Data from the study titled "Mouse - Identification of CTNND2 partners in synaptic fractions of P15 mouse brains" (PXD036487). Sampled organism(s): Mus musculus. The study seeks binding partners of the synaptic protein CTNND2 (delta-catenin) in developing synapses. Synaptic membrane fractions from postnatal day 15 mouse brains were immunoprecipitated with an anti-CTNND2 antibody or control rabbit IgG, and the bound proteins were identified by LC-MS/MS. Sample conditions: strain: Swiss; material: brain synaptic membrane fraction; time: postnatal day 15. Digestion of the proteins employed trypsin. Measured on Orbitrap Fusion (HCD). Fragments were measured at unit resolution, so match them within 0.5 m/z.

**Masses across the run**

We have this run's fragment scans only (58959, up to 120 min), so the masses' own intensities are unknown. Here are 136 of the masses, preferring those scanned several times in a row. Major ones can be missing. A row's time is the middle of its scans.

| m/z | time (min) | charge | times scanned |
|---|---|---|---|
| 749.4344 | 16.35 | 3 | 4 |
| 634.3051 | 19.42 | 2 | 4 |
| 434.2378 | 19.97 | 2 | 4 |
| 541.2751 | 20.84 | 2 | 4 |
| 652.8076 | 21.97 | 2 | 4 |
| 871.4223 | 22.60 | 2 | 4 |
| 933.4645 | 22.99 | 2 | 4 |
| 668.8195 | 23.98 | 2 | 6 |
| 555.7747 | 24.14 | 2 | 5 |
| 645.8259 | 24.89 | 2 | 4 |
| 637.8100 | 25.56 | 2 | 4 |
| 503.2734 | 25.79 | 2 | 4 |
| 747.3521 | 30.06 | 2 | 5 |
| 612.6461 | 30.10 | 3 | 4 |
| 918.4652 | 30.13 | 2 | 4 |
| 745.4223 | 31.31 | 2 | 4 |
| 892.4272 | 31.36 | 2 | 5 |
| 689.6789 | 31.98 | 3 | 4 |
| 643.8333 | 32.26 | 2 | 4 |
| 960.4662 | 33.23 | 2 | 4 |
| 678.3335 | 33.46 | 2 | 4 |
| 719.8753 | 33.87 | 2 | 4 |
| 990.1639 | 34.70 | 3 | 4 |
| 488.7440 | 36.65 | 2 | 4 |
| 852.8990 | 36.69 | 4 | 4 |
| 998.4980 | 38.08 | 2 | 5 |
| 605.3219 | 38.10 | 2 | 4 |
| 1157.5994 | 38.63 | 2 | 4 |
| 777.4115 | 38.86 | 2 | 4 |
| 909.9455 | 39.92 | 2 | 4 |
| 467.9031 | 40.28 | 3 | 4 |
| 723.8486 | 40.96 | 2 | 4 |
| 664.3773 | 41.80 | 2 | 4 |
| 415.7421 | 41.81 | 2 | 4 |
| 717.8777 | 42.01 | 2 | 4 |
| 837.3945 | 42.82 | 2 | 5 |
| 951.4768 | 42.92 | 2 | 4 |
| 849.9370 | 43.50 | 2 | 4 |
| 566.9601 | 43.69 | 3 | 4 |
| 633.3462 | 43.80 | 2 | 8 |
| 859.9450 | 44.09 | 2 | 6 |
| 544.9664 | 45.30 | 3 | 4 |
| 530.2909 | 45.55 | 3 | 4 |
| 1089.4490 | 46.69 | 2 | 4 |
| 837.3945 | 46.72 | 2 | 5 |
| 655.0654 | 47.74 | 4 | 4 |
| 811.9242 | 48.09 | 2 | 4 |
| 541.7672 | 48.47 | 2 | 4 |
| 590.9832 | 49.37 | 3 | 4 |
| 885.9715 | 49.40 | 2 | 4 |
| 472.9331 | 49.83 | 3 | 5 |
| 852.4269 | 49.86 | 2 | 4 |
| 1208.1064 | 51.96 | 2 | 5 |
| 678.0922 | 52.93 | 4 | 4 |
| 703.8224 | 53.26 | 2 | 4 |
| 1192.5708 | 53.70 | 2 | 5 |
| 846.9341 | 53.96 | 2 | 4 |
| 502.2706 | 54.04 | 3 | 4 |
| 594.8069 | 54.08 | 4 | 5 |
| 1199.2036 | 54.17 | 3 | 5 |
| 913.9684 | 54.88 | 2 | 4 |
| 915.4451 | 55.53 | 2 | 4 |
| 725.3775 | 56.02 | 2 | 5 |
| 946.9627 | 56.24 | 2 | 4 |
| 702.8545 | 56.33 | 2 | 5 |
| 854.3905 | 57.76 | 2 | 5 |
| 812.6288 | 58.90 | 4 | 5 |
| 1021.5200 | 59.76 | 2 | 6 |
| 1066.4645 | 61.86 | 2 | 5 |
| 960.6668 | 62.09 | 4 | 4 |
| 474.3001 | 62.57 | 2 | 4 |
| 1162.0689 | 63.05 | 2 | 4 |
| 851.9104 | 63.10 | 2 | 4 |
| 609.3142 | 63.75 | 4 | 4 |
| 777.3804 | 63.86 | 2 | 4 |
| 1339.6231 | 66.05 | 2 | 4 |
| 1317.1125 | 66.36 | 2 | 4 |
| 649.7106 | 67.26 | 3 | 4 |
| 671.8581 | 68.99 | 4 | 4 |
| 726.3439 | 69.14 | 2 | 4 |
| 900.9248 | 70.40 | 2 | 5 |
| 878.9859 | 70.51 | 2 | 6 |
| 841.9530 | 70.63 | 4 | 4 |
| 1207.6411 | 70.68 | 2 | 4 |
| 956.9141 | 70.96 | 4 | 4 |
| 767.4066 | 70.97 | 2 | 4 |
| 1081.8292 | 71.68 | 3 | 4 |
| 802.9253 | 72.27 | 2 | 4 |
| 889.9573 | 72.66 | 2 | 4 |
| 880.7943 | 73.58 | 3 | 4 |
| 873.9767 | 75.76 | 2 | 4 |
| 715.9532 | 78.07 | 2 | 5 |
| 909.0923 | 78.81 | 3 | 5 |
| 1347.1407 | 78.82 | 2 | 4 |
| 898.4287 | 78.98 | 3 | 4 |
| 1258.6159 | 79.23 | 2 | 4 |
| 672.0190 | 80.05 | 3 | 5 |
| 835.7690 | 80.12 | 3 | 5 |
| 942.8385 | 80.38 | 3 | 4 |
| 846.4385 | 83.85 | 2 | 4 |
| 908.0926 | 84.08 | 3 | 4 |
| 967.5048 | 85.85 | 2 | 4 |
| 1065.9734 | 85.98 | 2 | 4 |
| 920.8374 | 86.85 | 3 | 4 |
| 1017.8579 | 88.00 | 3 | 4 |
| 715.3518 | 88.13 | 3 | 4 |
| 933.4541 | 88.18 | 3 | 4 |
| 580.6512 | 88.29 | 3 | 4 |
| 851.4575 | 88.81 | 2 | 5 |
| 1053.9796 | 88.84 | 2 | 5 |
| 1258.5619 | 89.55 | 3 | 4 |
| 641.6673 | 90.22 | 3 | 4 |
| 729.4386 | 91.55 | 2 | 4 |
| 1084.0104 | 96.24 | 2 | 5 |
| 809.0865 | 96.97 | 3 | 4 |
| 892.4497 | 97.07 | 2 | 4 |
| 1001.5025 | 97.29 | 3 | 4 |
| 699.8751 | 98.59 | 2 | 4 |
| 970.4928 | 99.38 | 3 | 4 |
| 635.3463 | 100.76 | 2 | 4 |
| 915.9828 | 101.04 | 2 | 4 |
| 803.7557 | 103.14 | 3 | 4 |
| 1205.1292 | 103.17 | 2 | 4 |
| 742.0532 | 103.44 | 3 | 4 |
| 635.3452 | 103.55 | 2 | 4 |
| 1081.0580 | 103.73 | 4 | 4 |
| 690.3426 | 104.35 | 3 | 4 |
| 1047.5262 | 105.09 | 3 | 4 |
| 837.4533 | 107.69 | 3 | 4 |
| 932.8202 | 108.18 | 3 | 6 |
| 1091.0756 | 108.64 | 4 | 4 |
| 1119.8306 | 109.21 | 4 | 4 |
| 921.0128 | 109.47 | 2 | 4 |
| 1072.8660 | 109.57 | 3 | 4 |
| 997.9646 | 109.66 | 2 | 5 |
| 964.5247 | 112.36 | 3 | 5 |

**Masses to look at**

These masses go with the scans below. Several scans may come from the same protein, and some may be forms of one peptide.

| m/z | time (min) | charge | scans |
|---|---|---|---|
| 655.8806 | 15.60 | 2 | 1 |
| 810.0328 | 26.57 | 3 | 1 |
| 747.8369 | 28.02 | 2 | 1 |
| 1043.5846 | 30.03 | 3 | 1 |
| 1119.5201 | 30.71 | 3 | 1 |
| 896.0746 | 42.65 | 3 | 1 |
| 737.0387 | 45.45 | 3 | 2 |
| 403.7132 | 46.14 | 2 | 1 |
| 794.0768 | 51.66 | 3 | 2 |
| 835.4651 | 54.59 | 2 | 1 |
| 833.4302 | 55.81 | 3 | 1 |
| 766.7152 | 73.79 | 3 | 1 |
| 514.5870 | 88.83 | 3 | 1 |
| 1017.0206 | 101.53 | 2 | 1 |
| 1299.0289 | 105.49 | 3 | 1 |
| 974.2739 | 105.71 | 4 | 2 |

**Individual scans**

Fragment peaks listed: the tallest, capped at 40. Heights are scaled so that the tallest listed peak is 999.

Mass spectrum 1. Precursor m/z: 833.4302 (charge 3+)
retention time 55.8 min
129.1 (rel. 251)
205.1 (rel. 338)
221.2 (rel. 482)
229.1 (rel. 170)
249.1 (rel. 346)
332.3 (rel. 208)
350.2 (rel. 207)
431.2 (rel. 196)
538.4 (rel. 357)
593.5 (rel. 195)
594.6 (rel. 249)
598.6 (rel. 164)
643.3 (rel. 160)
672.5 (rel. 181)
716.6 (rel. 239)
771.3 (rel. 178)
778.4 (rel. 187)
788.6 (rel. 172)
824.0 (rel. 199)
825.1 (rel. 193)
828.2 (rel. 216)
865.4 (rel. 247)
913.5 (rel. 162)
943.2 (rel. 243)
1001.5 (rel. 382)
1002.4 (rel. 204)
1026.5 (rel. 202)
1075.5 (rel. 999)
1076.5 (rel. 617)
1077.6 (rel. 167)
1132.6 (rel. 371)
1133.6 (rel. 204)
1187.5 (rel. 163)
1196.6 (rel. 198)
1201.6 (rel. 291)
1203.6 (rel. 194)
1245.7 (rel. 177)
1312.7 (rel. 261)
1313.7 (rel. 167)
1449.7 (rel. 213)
Annotation:
mz,ion
538.4,y10 2+
598.6,b12 2+
643.3,y12-NH3 2+ or y12-H2O 2+
778.4,y7
865.4,y8
913.5,b9
1026.5,b10
1075.5,y10
1076.5,y10 iso1
1196.6,b12
1203.6,y11
Peptide: SKPDPEASTILGVQPLSGSQTTER
Chance of being right: 90%
Protein: Zinc finger and BTB domain-containing protein 3 (Zbtb3, Q91X45)

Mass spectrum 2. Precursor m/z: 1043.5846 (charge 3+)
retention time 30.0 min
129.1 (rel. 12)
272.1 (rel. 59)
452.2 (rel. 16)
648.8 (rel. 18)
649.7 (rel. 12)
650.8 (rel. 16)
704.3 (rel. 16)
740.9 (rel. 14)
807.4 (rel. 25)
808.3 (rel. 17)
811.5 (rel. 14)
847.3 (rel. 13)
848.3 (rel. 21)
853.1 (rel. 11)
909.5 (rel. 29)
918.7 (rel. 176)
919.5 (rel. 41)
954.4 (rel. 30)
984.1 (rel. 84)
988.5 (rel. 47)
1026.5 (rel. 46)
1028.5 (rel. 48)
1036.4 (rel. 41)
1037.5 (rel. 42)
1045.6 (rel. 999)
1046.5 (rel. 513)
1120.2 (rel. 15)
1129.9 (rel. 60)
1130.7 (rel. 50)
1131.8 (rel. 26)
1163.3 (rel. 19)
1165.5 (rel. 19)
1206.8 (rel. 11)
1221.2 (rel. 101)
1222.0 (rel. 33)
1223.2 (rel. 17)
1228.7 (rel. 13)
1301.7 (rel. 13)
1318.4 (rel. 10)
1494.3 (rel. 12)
Annotation: no assignments
Peptide: not identified

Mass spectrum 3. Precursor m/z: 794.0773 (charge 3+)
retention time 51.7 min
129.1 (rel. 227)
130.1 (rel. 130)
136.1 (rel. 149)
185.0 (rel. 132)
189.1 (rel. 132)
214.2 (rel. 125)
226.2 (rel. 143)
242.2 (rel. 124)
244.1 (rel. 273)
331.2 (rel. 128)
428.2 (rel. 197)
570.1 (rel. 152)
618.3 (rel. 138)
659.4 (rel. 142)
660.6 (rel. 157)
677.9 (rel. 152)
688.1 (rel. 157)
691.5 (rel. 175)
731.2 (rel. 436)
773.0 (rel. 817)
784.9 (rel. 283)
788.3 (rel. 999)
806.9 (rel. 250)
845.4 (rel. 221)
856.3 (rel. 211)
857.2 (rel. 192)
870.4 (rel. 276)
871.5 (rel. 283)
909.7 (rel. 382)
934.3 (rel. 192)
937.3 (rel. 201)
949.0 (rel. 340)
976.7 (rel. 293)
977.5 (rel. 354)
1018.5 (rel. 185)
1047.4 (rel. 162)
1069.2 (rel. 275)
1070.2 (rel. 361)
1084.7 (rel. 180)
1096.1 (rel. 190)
Annotation:
mz,ion
129.1,y1-H2O
214.2,a2
242.2,b2
331.2,y3
788.3,precursor-H2O 3+
806.9,y15 2+
856.3,y16 2+
949.0,y18 2+
1070.2,y20 2+
Peptide: QLNQGQVAWTGSRPPFPGQPSK
Chance of being right: 90%
Protein: Aryl hydrocarbon receptor nuclear translocator 2 (Arnt2, Q61324)

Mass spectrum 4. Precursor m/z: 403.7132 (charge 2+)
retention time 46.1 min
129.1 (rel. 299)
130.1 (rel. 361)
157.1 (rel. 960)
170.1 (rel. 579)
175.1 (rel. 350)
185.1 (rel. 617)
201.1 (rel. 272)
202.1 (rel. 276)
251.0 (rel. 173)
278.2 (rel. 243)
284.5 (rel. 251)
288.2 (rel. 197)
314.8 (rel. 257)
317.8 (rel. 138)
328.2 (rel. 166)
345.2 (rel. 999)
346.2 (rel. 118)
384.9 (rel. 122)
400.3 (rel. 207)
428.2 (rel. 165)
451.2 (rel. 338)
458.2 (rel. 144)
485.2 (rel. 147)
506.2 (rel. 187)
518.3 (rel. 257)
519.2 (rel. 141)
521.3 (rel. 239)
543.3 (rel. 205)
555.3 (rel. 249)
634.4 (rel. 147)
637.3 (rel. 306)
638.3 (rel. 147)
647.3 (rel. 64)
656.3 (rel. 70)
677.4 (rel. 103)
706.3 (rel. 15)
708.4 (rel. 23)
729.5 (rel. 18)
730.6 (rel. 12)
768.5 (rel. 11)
Annotation:
mz,ion
157.1,y1-H2O
175.1,y1
288.2,y2 or b3
677.4,y6
Peptide: ESAKCIR
Chance of being right: 90%
Protein: Kinesin-like protein KIF21A (Kif21a, Q9QXL2)

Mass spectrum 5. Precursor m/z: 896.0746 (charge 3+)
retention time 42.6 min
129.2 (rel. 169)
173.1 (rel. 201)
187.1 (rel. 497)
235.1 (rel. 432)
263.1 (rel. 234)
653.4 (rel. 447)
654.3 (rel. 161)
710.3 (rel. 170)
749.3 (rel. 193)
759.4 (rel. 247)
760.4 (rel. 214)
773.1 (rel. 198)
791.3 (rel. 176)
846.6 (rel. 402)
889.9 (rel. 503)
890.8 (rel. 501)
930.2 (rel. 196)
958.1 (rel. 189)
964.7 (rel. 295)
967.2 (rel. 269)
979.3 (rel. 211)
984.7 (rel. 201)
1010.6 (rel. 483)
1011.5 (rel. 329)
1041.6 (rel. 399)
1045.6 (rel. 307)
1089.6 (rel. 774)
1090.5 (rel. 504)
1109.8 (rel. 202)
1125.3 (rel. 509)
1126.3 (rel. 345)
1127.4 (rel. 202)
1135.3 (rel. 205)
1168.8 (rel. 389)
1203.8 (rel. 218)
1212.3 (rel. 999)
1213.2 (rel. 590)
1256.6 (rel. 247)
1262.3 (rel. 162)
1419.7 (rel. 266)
Annotation:
mz,ion
129.2,y1-H2O
187.1,y2-NH3
235.1,a2
263.1,b2
653.4,y7
654.3,y7 iso1
710.3,y14 2+
889.9,precursor-H2O 3+
958.1,y19-H2O 2+
967.2,y19 2+
984.7,y10
1010.6,y20 2+
1041.6,y11
1089.6,y22 2+
1125.3,y23 2+
1168.8,y24 2+
1212.3,y25 2+
1256.6,y13
1419.7,y14
Peptide: MMSSASASGSQQIYSQGSPFPAGHSGK at M+1
Chance of being right: 90%
Protein: Aryl hydrocarbon receptor nuclear translocator 2 (Arnt2, Q61324)

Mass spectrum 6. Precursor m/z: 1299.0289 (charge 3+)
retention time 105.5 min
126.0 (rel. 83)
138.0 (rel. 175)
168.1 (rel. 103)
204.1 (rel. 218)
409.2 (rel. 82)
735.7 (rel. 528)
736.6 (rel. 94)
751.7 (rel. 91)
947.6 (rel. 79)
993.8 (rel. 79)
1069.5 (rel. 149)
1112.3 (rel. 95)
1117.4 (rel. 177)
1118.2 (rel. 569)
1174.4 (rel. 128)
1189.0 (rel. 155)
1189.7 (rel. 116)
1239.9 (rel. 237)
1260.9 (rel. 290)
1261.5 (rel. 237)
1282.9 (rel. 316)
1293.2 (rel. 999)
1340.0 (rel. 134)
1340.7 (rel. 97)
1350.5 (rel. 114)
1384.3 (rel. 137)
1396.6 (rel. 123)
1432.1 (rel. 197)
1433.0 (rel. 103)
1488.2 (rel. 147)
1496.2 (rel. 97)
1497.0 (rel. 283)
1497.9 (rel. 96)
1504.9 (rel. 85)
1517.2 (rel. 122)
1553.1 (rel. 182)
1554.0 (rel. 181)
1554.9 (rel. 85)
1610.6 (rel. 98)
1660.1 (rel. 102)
Annotation:
mz,ion
409.2,y3
735.7,y12 2+
1069.5,y18 2+
1117.4,y19 2+
1174.4,y20 2+
1189.0,y32 3+
1340.0,y23 2+
1396.6,y24 2+
1432.1,y25 2+
1496.2,y26 2+
1517.2,b29 2+
1553.1,y27 2+
1660.1,y29 2+
Peptide: DGSASGTTLLEALDCILPPTRPTDKPLRLPLQDVYK at M+1
Chance of being right: 25%
Also possible: DGSASGTTLLEALDCILPPTRPTDKPLRLPLQ(deam)DVYK, probability 10%
Protein: Elongation factor 1-alpha 1 (Eef1a1, P10126), if the peptide is right

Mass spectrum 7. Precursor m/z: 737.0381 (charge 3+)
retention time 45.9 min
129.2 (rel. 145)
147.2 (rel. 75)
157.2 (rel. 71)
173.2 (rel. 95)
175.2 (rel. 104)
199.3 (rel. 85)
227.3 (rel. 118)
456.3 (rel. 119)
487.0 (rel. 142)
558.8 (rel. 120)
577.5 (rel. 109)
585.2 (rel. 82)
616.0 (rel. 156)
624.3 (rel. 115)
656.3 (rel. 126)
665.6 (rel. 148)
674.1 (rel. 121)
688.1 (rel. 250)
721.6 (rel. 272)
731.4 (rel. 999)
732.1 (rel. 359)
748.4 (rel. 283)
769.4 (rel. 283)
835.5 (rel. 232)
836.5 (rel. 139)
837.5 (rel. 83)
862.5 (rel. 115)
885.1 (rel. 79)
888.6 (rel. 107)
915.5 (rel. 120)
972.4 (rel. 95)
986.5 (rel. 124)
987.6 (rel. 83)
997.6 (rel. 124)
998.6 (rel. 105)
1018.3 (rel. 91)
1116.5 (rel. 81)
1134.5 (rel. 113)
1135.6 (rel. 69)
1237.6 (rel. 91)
Annotation:
mz,ion
129.2,a1
157.2,y1-H2O
175.2,y1
456.3,b4
487.0,y8 2+
558.8,y10 2+
656.3,b6
688.1,b14 2+
748.4,y6
769.4,b7
835.5,y7
836.5,y7 iso1
972.4,y8
1018.3,b20 2+ or y20-H2O 2+
1116.5,y10
1237.6,b13
Peptide: RSPDEALPGGLGSHSPYALER
Chance of being right: 90%
Protein: Protein PRRC2B (Prrc2b, Q7TPM1)

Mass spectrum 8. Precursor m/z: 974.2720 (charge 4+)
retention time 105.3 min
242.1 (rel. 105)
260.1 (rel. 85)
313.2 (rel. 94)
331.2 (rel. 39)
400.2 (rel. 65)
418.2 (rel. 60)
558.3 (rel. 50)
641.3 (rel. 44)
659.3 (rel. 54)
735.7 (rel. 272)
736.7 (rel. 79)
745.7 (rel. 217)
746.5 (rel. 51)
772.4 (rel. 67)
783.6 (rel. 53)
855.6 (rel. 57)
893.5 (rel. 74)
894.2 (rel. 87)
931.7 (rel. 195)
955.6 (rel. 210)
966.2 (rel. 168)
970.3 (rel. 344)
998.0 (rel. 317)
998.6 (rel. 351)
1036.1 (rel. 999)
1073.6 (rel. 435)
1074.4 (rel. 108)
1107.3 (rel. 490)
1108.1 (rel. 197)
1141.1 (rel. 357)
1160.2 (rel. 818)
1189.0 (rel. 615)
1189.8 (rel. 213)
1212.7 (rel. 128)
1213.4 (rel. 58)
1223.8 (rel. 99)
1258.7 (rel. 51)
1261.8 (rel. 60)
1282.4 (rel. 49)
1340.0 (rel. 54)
Annotation:
mz,ion
242.1,b3-H2O
260.1,b3
313.2,b4-H2O
331.2,b4
400.2,b5-H2O
418.2,b5
558.3,b7-H2O
659.3,b8-H2O
735.7,y12 2+
745.7,y19 3+
772.4,b9-H2O
893.5,y23 3+
931.7,y24 3+
998.0,y26 3+
1073.6,y28 3+
1107.3,y29 3+
1189.0,y32 3+
1212.7,y33 3+
1213.4,b24 2+
1282.4,y22 2+
1340.0,y23 2+
Peptide: DGSASGTTLLEALDCILPPTRPTDKPLRLPLQDVYK
Chance of being right: 90%
Protein: Elongation factor 1-alpha 1 (Eef1a1, P10126)

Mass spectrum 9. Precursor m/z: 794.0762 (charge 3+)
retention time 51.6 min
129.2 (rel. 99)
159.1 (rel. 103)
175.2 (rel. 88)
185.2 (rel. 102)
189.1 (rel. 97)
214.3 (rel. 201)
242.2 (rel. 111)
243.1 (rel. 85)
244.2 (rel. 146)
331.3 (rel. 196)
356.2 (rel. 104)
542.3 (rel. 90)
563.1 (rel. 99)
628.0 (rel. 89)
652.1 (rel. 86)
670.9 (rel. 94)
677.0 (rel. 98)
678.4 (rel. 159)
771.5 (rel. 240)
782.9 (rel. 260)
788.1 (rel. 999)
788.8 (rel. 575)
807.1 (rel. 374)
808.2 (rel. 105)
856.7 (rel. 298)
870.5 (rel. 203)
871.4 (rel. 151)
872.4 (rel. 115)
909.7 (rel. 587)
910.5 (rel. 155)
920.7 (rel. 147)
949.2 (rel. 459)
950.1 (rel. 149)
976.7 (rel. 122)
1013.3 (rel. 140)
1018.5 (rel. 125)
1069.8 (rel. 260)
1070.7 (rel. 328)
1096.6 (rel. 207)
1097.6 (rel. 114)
Same precursor as scan 3 and at about the same time. Recurring here: scan 3's b2, y3, y15 2+, y16 2+, y18 2+ and y20 2+.
Annotation:
mz,ion
129.2,y1-H2O
159.1,W immonium
214.3,a2
242.2,b2
331.3,y3
356.2,b3
628.0,y12 2+
678.4,y13 2+
771.5,y14 2+
788.1,precursor-H2O 3+
807.1,y15 2+
856.7,y16 2+
920.7,y17 2+
949.2,y18 2+
1013.3,y19 2+
1069.8,y20 2+
Peptide: QLNQGQVAWTGSRPPFPGQPSK
Chance of being right: 90%
Protein: Aryl hydrocarbon receptor nuclear translocator 2 (Arnt2, Q61324)

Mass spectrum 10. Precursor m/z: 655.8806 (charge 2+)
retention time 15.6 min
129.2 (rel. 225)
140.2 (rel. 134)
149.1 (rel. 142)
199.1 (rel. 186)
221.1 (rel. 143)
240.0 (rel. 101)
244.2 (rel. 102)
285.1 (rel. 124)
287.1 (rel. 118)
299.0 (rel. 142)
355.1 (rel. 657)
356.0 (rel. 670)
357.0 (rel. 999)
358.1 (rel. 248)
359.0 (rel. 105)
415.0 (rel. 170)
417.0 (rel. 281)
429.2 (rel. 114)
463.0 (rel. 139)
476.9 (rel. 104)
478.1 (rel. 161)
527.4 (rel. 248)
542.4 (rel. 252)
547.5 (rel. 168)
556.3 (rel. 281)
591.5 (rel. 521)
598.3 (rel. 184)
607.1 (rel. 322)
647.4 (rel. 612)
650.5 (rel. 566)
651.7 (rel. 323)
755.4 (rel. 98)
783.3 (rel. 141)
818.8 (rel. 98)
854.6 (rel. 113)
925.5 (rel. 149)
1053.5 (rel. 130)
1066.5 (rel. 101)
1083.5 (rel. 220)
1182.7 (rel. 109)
Annotation:
mz,ion
240.0,b2-H2O
429.2,a4
527.4,y10 2+
556.3,y5
755.4,b7
783.3,y7
854.6,y8
925.5,y9
1053.5,y10
1182.7,y11
Peptide: KEQAAQVPVKGR
Chance of being right: 99%
Protein: Protein PRRC2B (Prrc2b, Q7TPM1)

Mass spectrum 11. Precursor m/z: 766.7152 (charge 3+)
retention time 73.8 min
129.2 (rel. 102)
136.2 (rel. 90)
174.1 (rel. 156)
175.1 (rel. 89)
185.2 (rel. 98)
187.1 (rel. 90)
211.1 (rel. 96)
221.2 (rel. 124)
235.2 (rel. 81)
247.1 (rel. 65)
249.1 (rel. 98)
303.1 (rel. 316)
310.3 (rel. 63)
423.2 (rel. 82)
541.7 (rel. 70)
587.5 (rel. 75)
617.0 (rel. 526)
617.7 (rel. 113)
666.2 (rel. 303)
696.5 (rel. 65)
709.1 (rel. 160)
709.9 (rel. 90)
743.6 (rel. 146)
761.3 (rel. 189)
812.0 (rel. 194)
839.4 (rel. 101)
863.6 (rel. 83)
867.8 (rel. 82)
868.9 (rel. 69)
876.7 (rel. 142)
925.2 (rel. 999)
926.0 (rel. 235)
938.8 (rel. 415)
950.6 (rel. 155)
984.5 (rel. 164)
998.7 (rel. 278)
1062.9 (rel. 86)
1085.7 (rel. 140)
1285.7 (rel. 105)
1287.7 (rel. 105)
Annotation:
mz,ion
174.1,b1
303.1,y2 or b2
541.7,y13 3+
617.0,y15 3+
666.2,y16 3+ or b16 3+
709.1,y17 3+ or b17 3+
743.6,y12 2+
812.0,y13 2+
876.7,y14 2+
925.2,y15 2+
998.7,y16 2+ or b16 2+
1062.9,b17 2+ or y17 2+
Peptide: (ac)-MEFPEHSQQLLQSLREQR
Chance of being right: 90%
Protein: Zinc finger and BTB domain-containing protein 3 (Zbtb3, Q91X45)

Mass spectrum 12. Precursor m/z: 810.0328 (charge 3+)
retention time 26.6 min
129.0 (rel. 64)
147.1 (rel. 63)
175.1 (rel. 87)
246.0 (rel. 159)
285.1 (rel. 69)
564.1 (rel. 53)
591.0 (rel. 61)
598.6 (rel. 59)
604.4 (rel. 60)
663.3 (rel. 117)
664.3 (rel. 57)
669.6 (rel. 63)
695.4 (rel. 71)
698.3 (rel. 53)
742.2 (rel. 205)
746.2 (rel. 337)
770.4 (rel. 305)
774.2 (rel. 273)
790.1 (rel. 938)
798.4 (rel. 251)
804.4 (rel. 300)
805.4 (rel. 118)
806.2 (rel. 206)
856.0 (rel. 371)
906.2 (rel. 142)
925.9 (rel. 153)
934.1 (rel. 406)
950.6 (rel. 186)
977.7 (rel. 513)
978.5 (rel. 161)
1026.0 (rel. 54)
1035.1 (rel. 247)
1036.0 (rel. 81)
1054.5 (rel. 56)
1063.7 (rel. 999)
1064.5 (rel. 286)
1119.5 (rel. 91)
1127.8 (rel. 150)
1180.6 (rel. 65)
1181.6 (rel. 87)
Annotation:
mz,ion
147.1,a2
175.1,y1 or b2
663.3,y12 2+
698.3,y13 2+
742.2,y14 2+
798.4,y15 2+
804.4,precursor-H2O 3+
856.0,y16 2+
925.9,b19 2+
934.1,y18 2+
977.7,y19 2+
1026.0,y20-H2O 2+
1035.1,y20 2+
1063.7,y21 2+ or b22 2+
1127.8,y22 2+ or b23 2+
Peptide: SSQGDSGVDLSAESRESSATSSQR
Chance of being right: 99%
Protein: Protein PRRC2B (Prrc2b, Q7TPM1)

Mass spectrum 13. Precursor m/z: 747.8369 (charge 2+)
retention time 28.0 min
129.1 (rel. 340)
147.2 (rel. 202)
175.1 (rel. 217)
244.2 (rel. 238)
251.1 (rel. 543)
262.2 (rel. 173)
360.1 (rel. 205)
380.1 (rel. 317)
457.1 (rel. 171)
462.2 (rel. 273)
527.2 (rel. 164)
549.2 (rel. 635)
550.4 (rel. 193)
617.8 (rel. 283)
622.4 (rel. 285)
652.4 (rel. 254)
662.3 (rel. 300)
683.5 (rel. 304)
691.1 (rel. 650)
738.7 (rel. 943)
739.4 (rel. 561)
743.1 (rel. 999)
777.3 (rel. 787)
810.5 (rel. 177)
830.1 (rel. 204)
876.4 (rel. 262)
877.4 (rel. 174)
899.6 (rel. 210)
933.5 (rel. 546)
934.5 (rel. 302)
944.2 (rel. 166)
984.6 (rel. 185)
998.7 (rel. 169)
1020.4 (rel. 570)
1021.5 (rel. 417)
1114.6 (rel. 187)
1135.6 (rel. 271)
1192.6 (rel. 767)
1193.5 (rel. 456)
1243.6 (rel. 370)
Annotation:
mz,ion
147.2,a2
175.1,b2 or y1
244.2,y2-H2O
262.2,y2
360.1,b4
457.1,b5-H2O
462.2,y4
549.2,y5
550.4,y5 iso1
662.3,y6
738.7,precursor-H2O 2+
777.3,y7
876.4,y8
877.4,y8 iso1
933.5,y9
934.5,y9 iso1
1020.4,y10
1021.5,y10 iso1
1135.6,y11
1192.6,y12
1193.5,y12 iso1
Peptide: SSQGDSGVDLSAESR
Chance of being right: 99%
Protein: Protein PRRC2B (Prrc2b, Q7TPM1)

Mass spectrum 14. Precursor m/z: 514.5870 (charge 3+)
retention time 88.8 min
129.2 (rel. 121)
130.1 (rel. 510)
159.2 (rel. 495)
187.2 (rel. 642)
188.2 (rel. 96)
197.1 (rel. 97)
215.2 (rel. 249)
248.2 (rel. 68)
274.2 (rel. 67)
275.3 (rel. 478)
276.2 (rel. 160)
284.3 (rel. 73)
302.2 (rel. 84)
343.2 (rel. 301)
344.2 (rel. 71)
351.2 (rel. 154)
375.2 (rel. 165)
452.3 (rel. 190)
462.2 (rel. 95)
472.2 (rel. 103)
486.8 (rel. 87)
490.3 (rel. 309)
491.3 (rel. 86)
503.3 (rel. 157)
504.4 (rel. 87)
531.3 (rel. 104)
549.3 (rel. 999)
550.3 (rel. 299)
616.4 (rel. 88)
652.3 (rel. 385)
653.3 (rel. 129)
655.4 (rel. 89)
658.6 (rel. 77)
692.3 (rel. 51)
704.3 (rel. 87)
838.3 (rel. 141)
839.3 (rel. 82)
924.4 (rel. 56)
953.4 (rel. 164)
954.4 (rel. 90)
Annotation:
mz,ion
129.2,y1-H2O
159.2,W immonium
187.2,a2
197.1,b2-H2O
215.2,b2
275.3,y5 2+
343.2,b3
351.2,y3
452.3,y4
462.2,a4
472.2,b4-H2O
490.3,b4
491.3,b4 iso1
531.3,y5-H2O
549.3,y5
550.3,y5 iso1
652.3,y6
653.3,y6 iso1
655.4,y11-H2O 2+
704.3,b6
838.3,y7
839.3,y7 iso1
953.4,y8
954.4,y8 iso1
Peptide: TIQFVDWCPTGFK
Chance of being right: 99%
Protein: Tubulin alpha-1A chain (Tuba1a, P68369) (or a close relative)

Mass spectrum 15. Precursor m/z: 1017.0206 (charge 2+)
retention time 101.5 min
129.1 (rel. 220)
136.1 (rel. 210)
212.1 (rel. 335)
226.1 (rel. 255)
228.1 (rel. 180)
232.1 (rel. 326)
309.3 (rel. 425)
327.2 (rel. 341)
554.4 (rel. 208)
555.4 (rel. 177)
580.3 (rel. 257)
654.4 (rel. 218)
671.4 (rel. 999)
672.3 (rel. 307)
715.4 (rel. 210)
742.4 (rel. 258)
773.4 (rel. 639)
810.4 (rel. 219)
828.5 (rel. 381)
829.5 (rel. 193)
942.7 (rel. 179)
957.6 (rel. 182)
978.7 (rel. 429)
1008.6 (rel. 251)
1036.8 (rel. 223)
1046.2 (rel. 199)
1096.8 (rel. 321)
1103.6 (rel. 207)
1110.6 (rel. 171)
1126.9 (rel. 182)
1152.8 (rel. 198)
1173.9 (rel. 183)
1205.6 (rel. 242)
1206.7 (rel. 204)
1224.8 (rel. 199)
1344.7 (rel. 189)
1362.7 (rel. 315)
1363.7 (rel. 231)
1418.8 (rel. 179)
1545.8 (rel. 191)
Annotation:
mz,ion
232.1,y2
327.2,y3-H2O
654.4,y6-NH3
671.4,y6
672.3,y6 iso1
715.4,b7
742.4,y7
810.4,b8-H2O
828.5,b8
957.6,b9-H2O
1103.6,b10
1205.6,y11
1206.7,y11 iso1
1344.7,b13-H2O
1362.7,b13
1363.7,b13 iso1
Peptide: FTPNPSAIFQTSAPQTLNV
Chance of being right: 90%
Protein: MAP6 domain-containing protein 1 (Map6d1, Q14BB9)

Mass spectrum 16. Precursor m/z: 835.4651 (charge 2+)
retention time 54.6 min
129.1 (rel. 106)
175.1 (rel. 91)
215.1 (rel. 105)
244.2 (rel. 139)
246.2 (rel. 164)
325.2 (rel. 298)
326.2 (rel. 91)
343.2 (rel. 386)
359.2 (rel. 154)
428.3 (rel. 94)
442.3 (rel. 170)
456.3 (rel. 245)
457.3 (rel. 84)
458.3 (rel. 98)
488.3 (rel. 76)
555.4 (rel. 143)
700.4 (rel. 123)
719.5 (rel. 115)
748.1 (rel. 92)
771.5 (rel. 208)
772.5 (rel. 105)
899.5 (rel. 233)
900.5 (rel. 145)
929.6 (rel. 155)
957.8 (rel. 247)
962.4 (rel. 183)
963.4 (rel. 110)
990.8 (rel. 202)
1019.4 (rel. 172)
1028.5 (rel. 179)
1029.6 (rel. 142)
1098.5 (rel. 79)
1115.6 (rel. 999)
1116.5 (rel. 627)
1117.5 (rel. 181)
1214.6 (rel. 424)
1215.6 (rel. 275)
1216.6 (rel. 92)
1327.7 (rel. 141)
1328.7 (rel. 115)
Annotation:
mz,ion
175.1,y1
215.1,b2
246.2,y2
325.2,b3-H2O
343.2,b3
359.2,y3
428.3,a4
456.3,b4
457.3,b4 iso1
458.3,y4
555.4,b5
700.4,y6
719.5,y13-H2O 2+
771.5,y7 or b7
899.5,y8 or b8
1028.5,y9
1029.6,y9 iso1
1098.5,y10-NH3
1115.6,y10
1116.5,y10 iso1
1214.6,y11
1215.6,y11 iso1
1327.7,y12
1328.7,y12 iso1
Peptide: ITQLVSEQANQVLAR
Chance of being right: 99%
Protein: Kinesin-like protein KIF21A (Kif21a, Q9QXL2)

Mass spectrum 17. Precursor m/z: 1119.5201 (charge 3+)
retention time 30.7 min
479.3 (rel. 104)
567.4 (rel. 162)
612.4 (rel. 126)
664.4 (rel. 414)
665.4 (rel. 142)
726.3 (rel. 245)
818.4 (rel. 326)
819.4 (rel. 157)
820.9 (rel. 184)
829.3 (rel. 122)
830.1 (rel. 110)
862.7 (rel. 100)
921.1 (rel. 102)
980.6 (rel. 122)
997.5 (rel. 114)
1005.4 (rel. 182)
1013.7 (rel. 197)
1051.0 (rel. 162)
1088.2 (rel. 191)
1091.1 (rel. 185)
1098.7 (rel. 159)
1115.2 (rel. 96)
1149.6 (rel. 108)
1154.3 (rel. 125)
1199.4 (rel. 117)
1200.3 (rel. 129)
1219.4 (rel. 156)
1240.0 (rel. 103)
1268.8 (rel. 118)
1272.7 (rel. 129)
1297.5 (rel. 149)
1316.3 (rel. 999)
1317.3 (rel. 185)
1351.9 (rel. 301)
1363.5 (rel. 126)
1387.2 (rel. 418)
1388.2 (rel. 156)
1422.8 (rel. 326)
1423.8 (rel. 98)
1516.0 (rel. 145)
Annotation:
mz,ion
726.3,b9
1005.4,b24 2+ or y11-NH3
1091.1,b27 2+
1268.8,b15
1272.7,y15-H2O
1316.3,y31 2+
1351.9,y32 2+
1387.2,y33 2+
1422.8,y34 2+
Peptide: AANANAAAAPSTASVAAPDSDAGGGGGPGTRGSGSGSASR
Chance of being right: 60%
Protein: Transcriptional repressor scratch 1 (Scrt1, Q99M85), if the peptide is right

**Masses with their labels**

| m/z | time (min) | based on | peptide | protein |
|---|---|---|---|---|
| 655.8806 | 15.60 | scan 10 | KEQAAQVPVKGR | Prrc2b |
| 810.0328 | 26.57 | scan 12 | SSQGDSGVDLSAESRESSATSSQR | Prrc2b |
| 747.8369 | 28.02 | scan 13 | SSQGDSGVDLSAESR | Prrc2b |
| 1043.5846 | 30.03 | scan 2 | unassigned | - |
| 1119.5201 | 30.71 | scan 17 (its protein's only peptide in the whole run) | AANANAAAAPSTASVAAPDSDAGGGGGPGTRGSGSGSASR (uncertain) | Scrt1, if the peptide is right (rests on one peptide) |
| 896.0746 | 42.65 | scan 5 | MMSSASASGSQQIYSQGSPFPAGHSGK at M+1 | Arnt2 |
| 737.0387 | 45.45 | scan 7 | RSPDEALPGGLGSHSPYALER | Prrc2b |
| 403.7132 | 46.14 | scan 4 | ESAKCIR | Kif21a |
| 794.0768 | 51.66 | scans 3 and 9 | QLNQGQVAWTGSRPPFPGQPSK | Arnt2 |
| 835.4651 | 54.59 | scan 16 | ITQLVSEQANQVLAR | Kif21a |
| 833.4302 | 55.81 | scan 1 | SKPDPEASTILGVQPLSGSQTTER | Zbtb3 |
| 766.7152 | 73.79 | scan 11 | (ac)-MEFPEHSQQLLQSLREQR | Zbtb3 |
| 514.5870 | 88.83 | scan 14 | TIQFVDWCPTGFK | Tuba1a (or a close relative) |
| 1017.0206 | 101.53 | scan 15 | FTPNPSAIFQTSAPQTLNV | Map6d1 |
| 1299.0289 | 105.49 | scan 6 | DGSASGTTLLEALDCILPPTRPTDKPLRLPLQDVYK at M+1 (only a guess) | Eef1a1, if the peptide is right |
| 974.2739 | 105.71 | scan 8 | DGSASGTTLLEALDCILPPTRPTDKPLRLPLQDVYK | Eef1a1 |

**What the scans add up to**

- Scans 1 and 11: 2 peptides of Zinc finger and BTB domain-containing protein 3 (Zbtb3, Q91X45). These scans cover residues 1-18 and 477-500 of its 518 residues.
- Scans 3, 5 and 9: 2 peptides of Aryl hydrocarbon receptor nuclear translocator 2 (Arnt2, Q61324). These scans cover residues 509-535 and 566-587 of its 712 residues.
- Scans 4 and 16: 2 peptides of Kinesin-like protein KIF21A (Kif21a, Q9QXL2). These scans cover residues 453-467 and 1415-1421 of its 1672 residues.
- Scans 7, 10, 12 and 13: 4 peptides of Protein PRRC2B (Prrc2b, Q7TPM1). These scans cover residues 792-812, 898-909 and 982-1005 of its 1486 residues.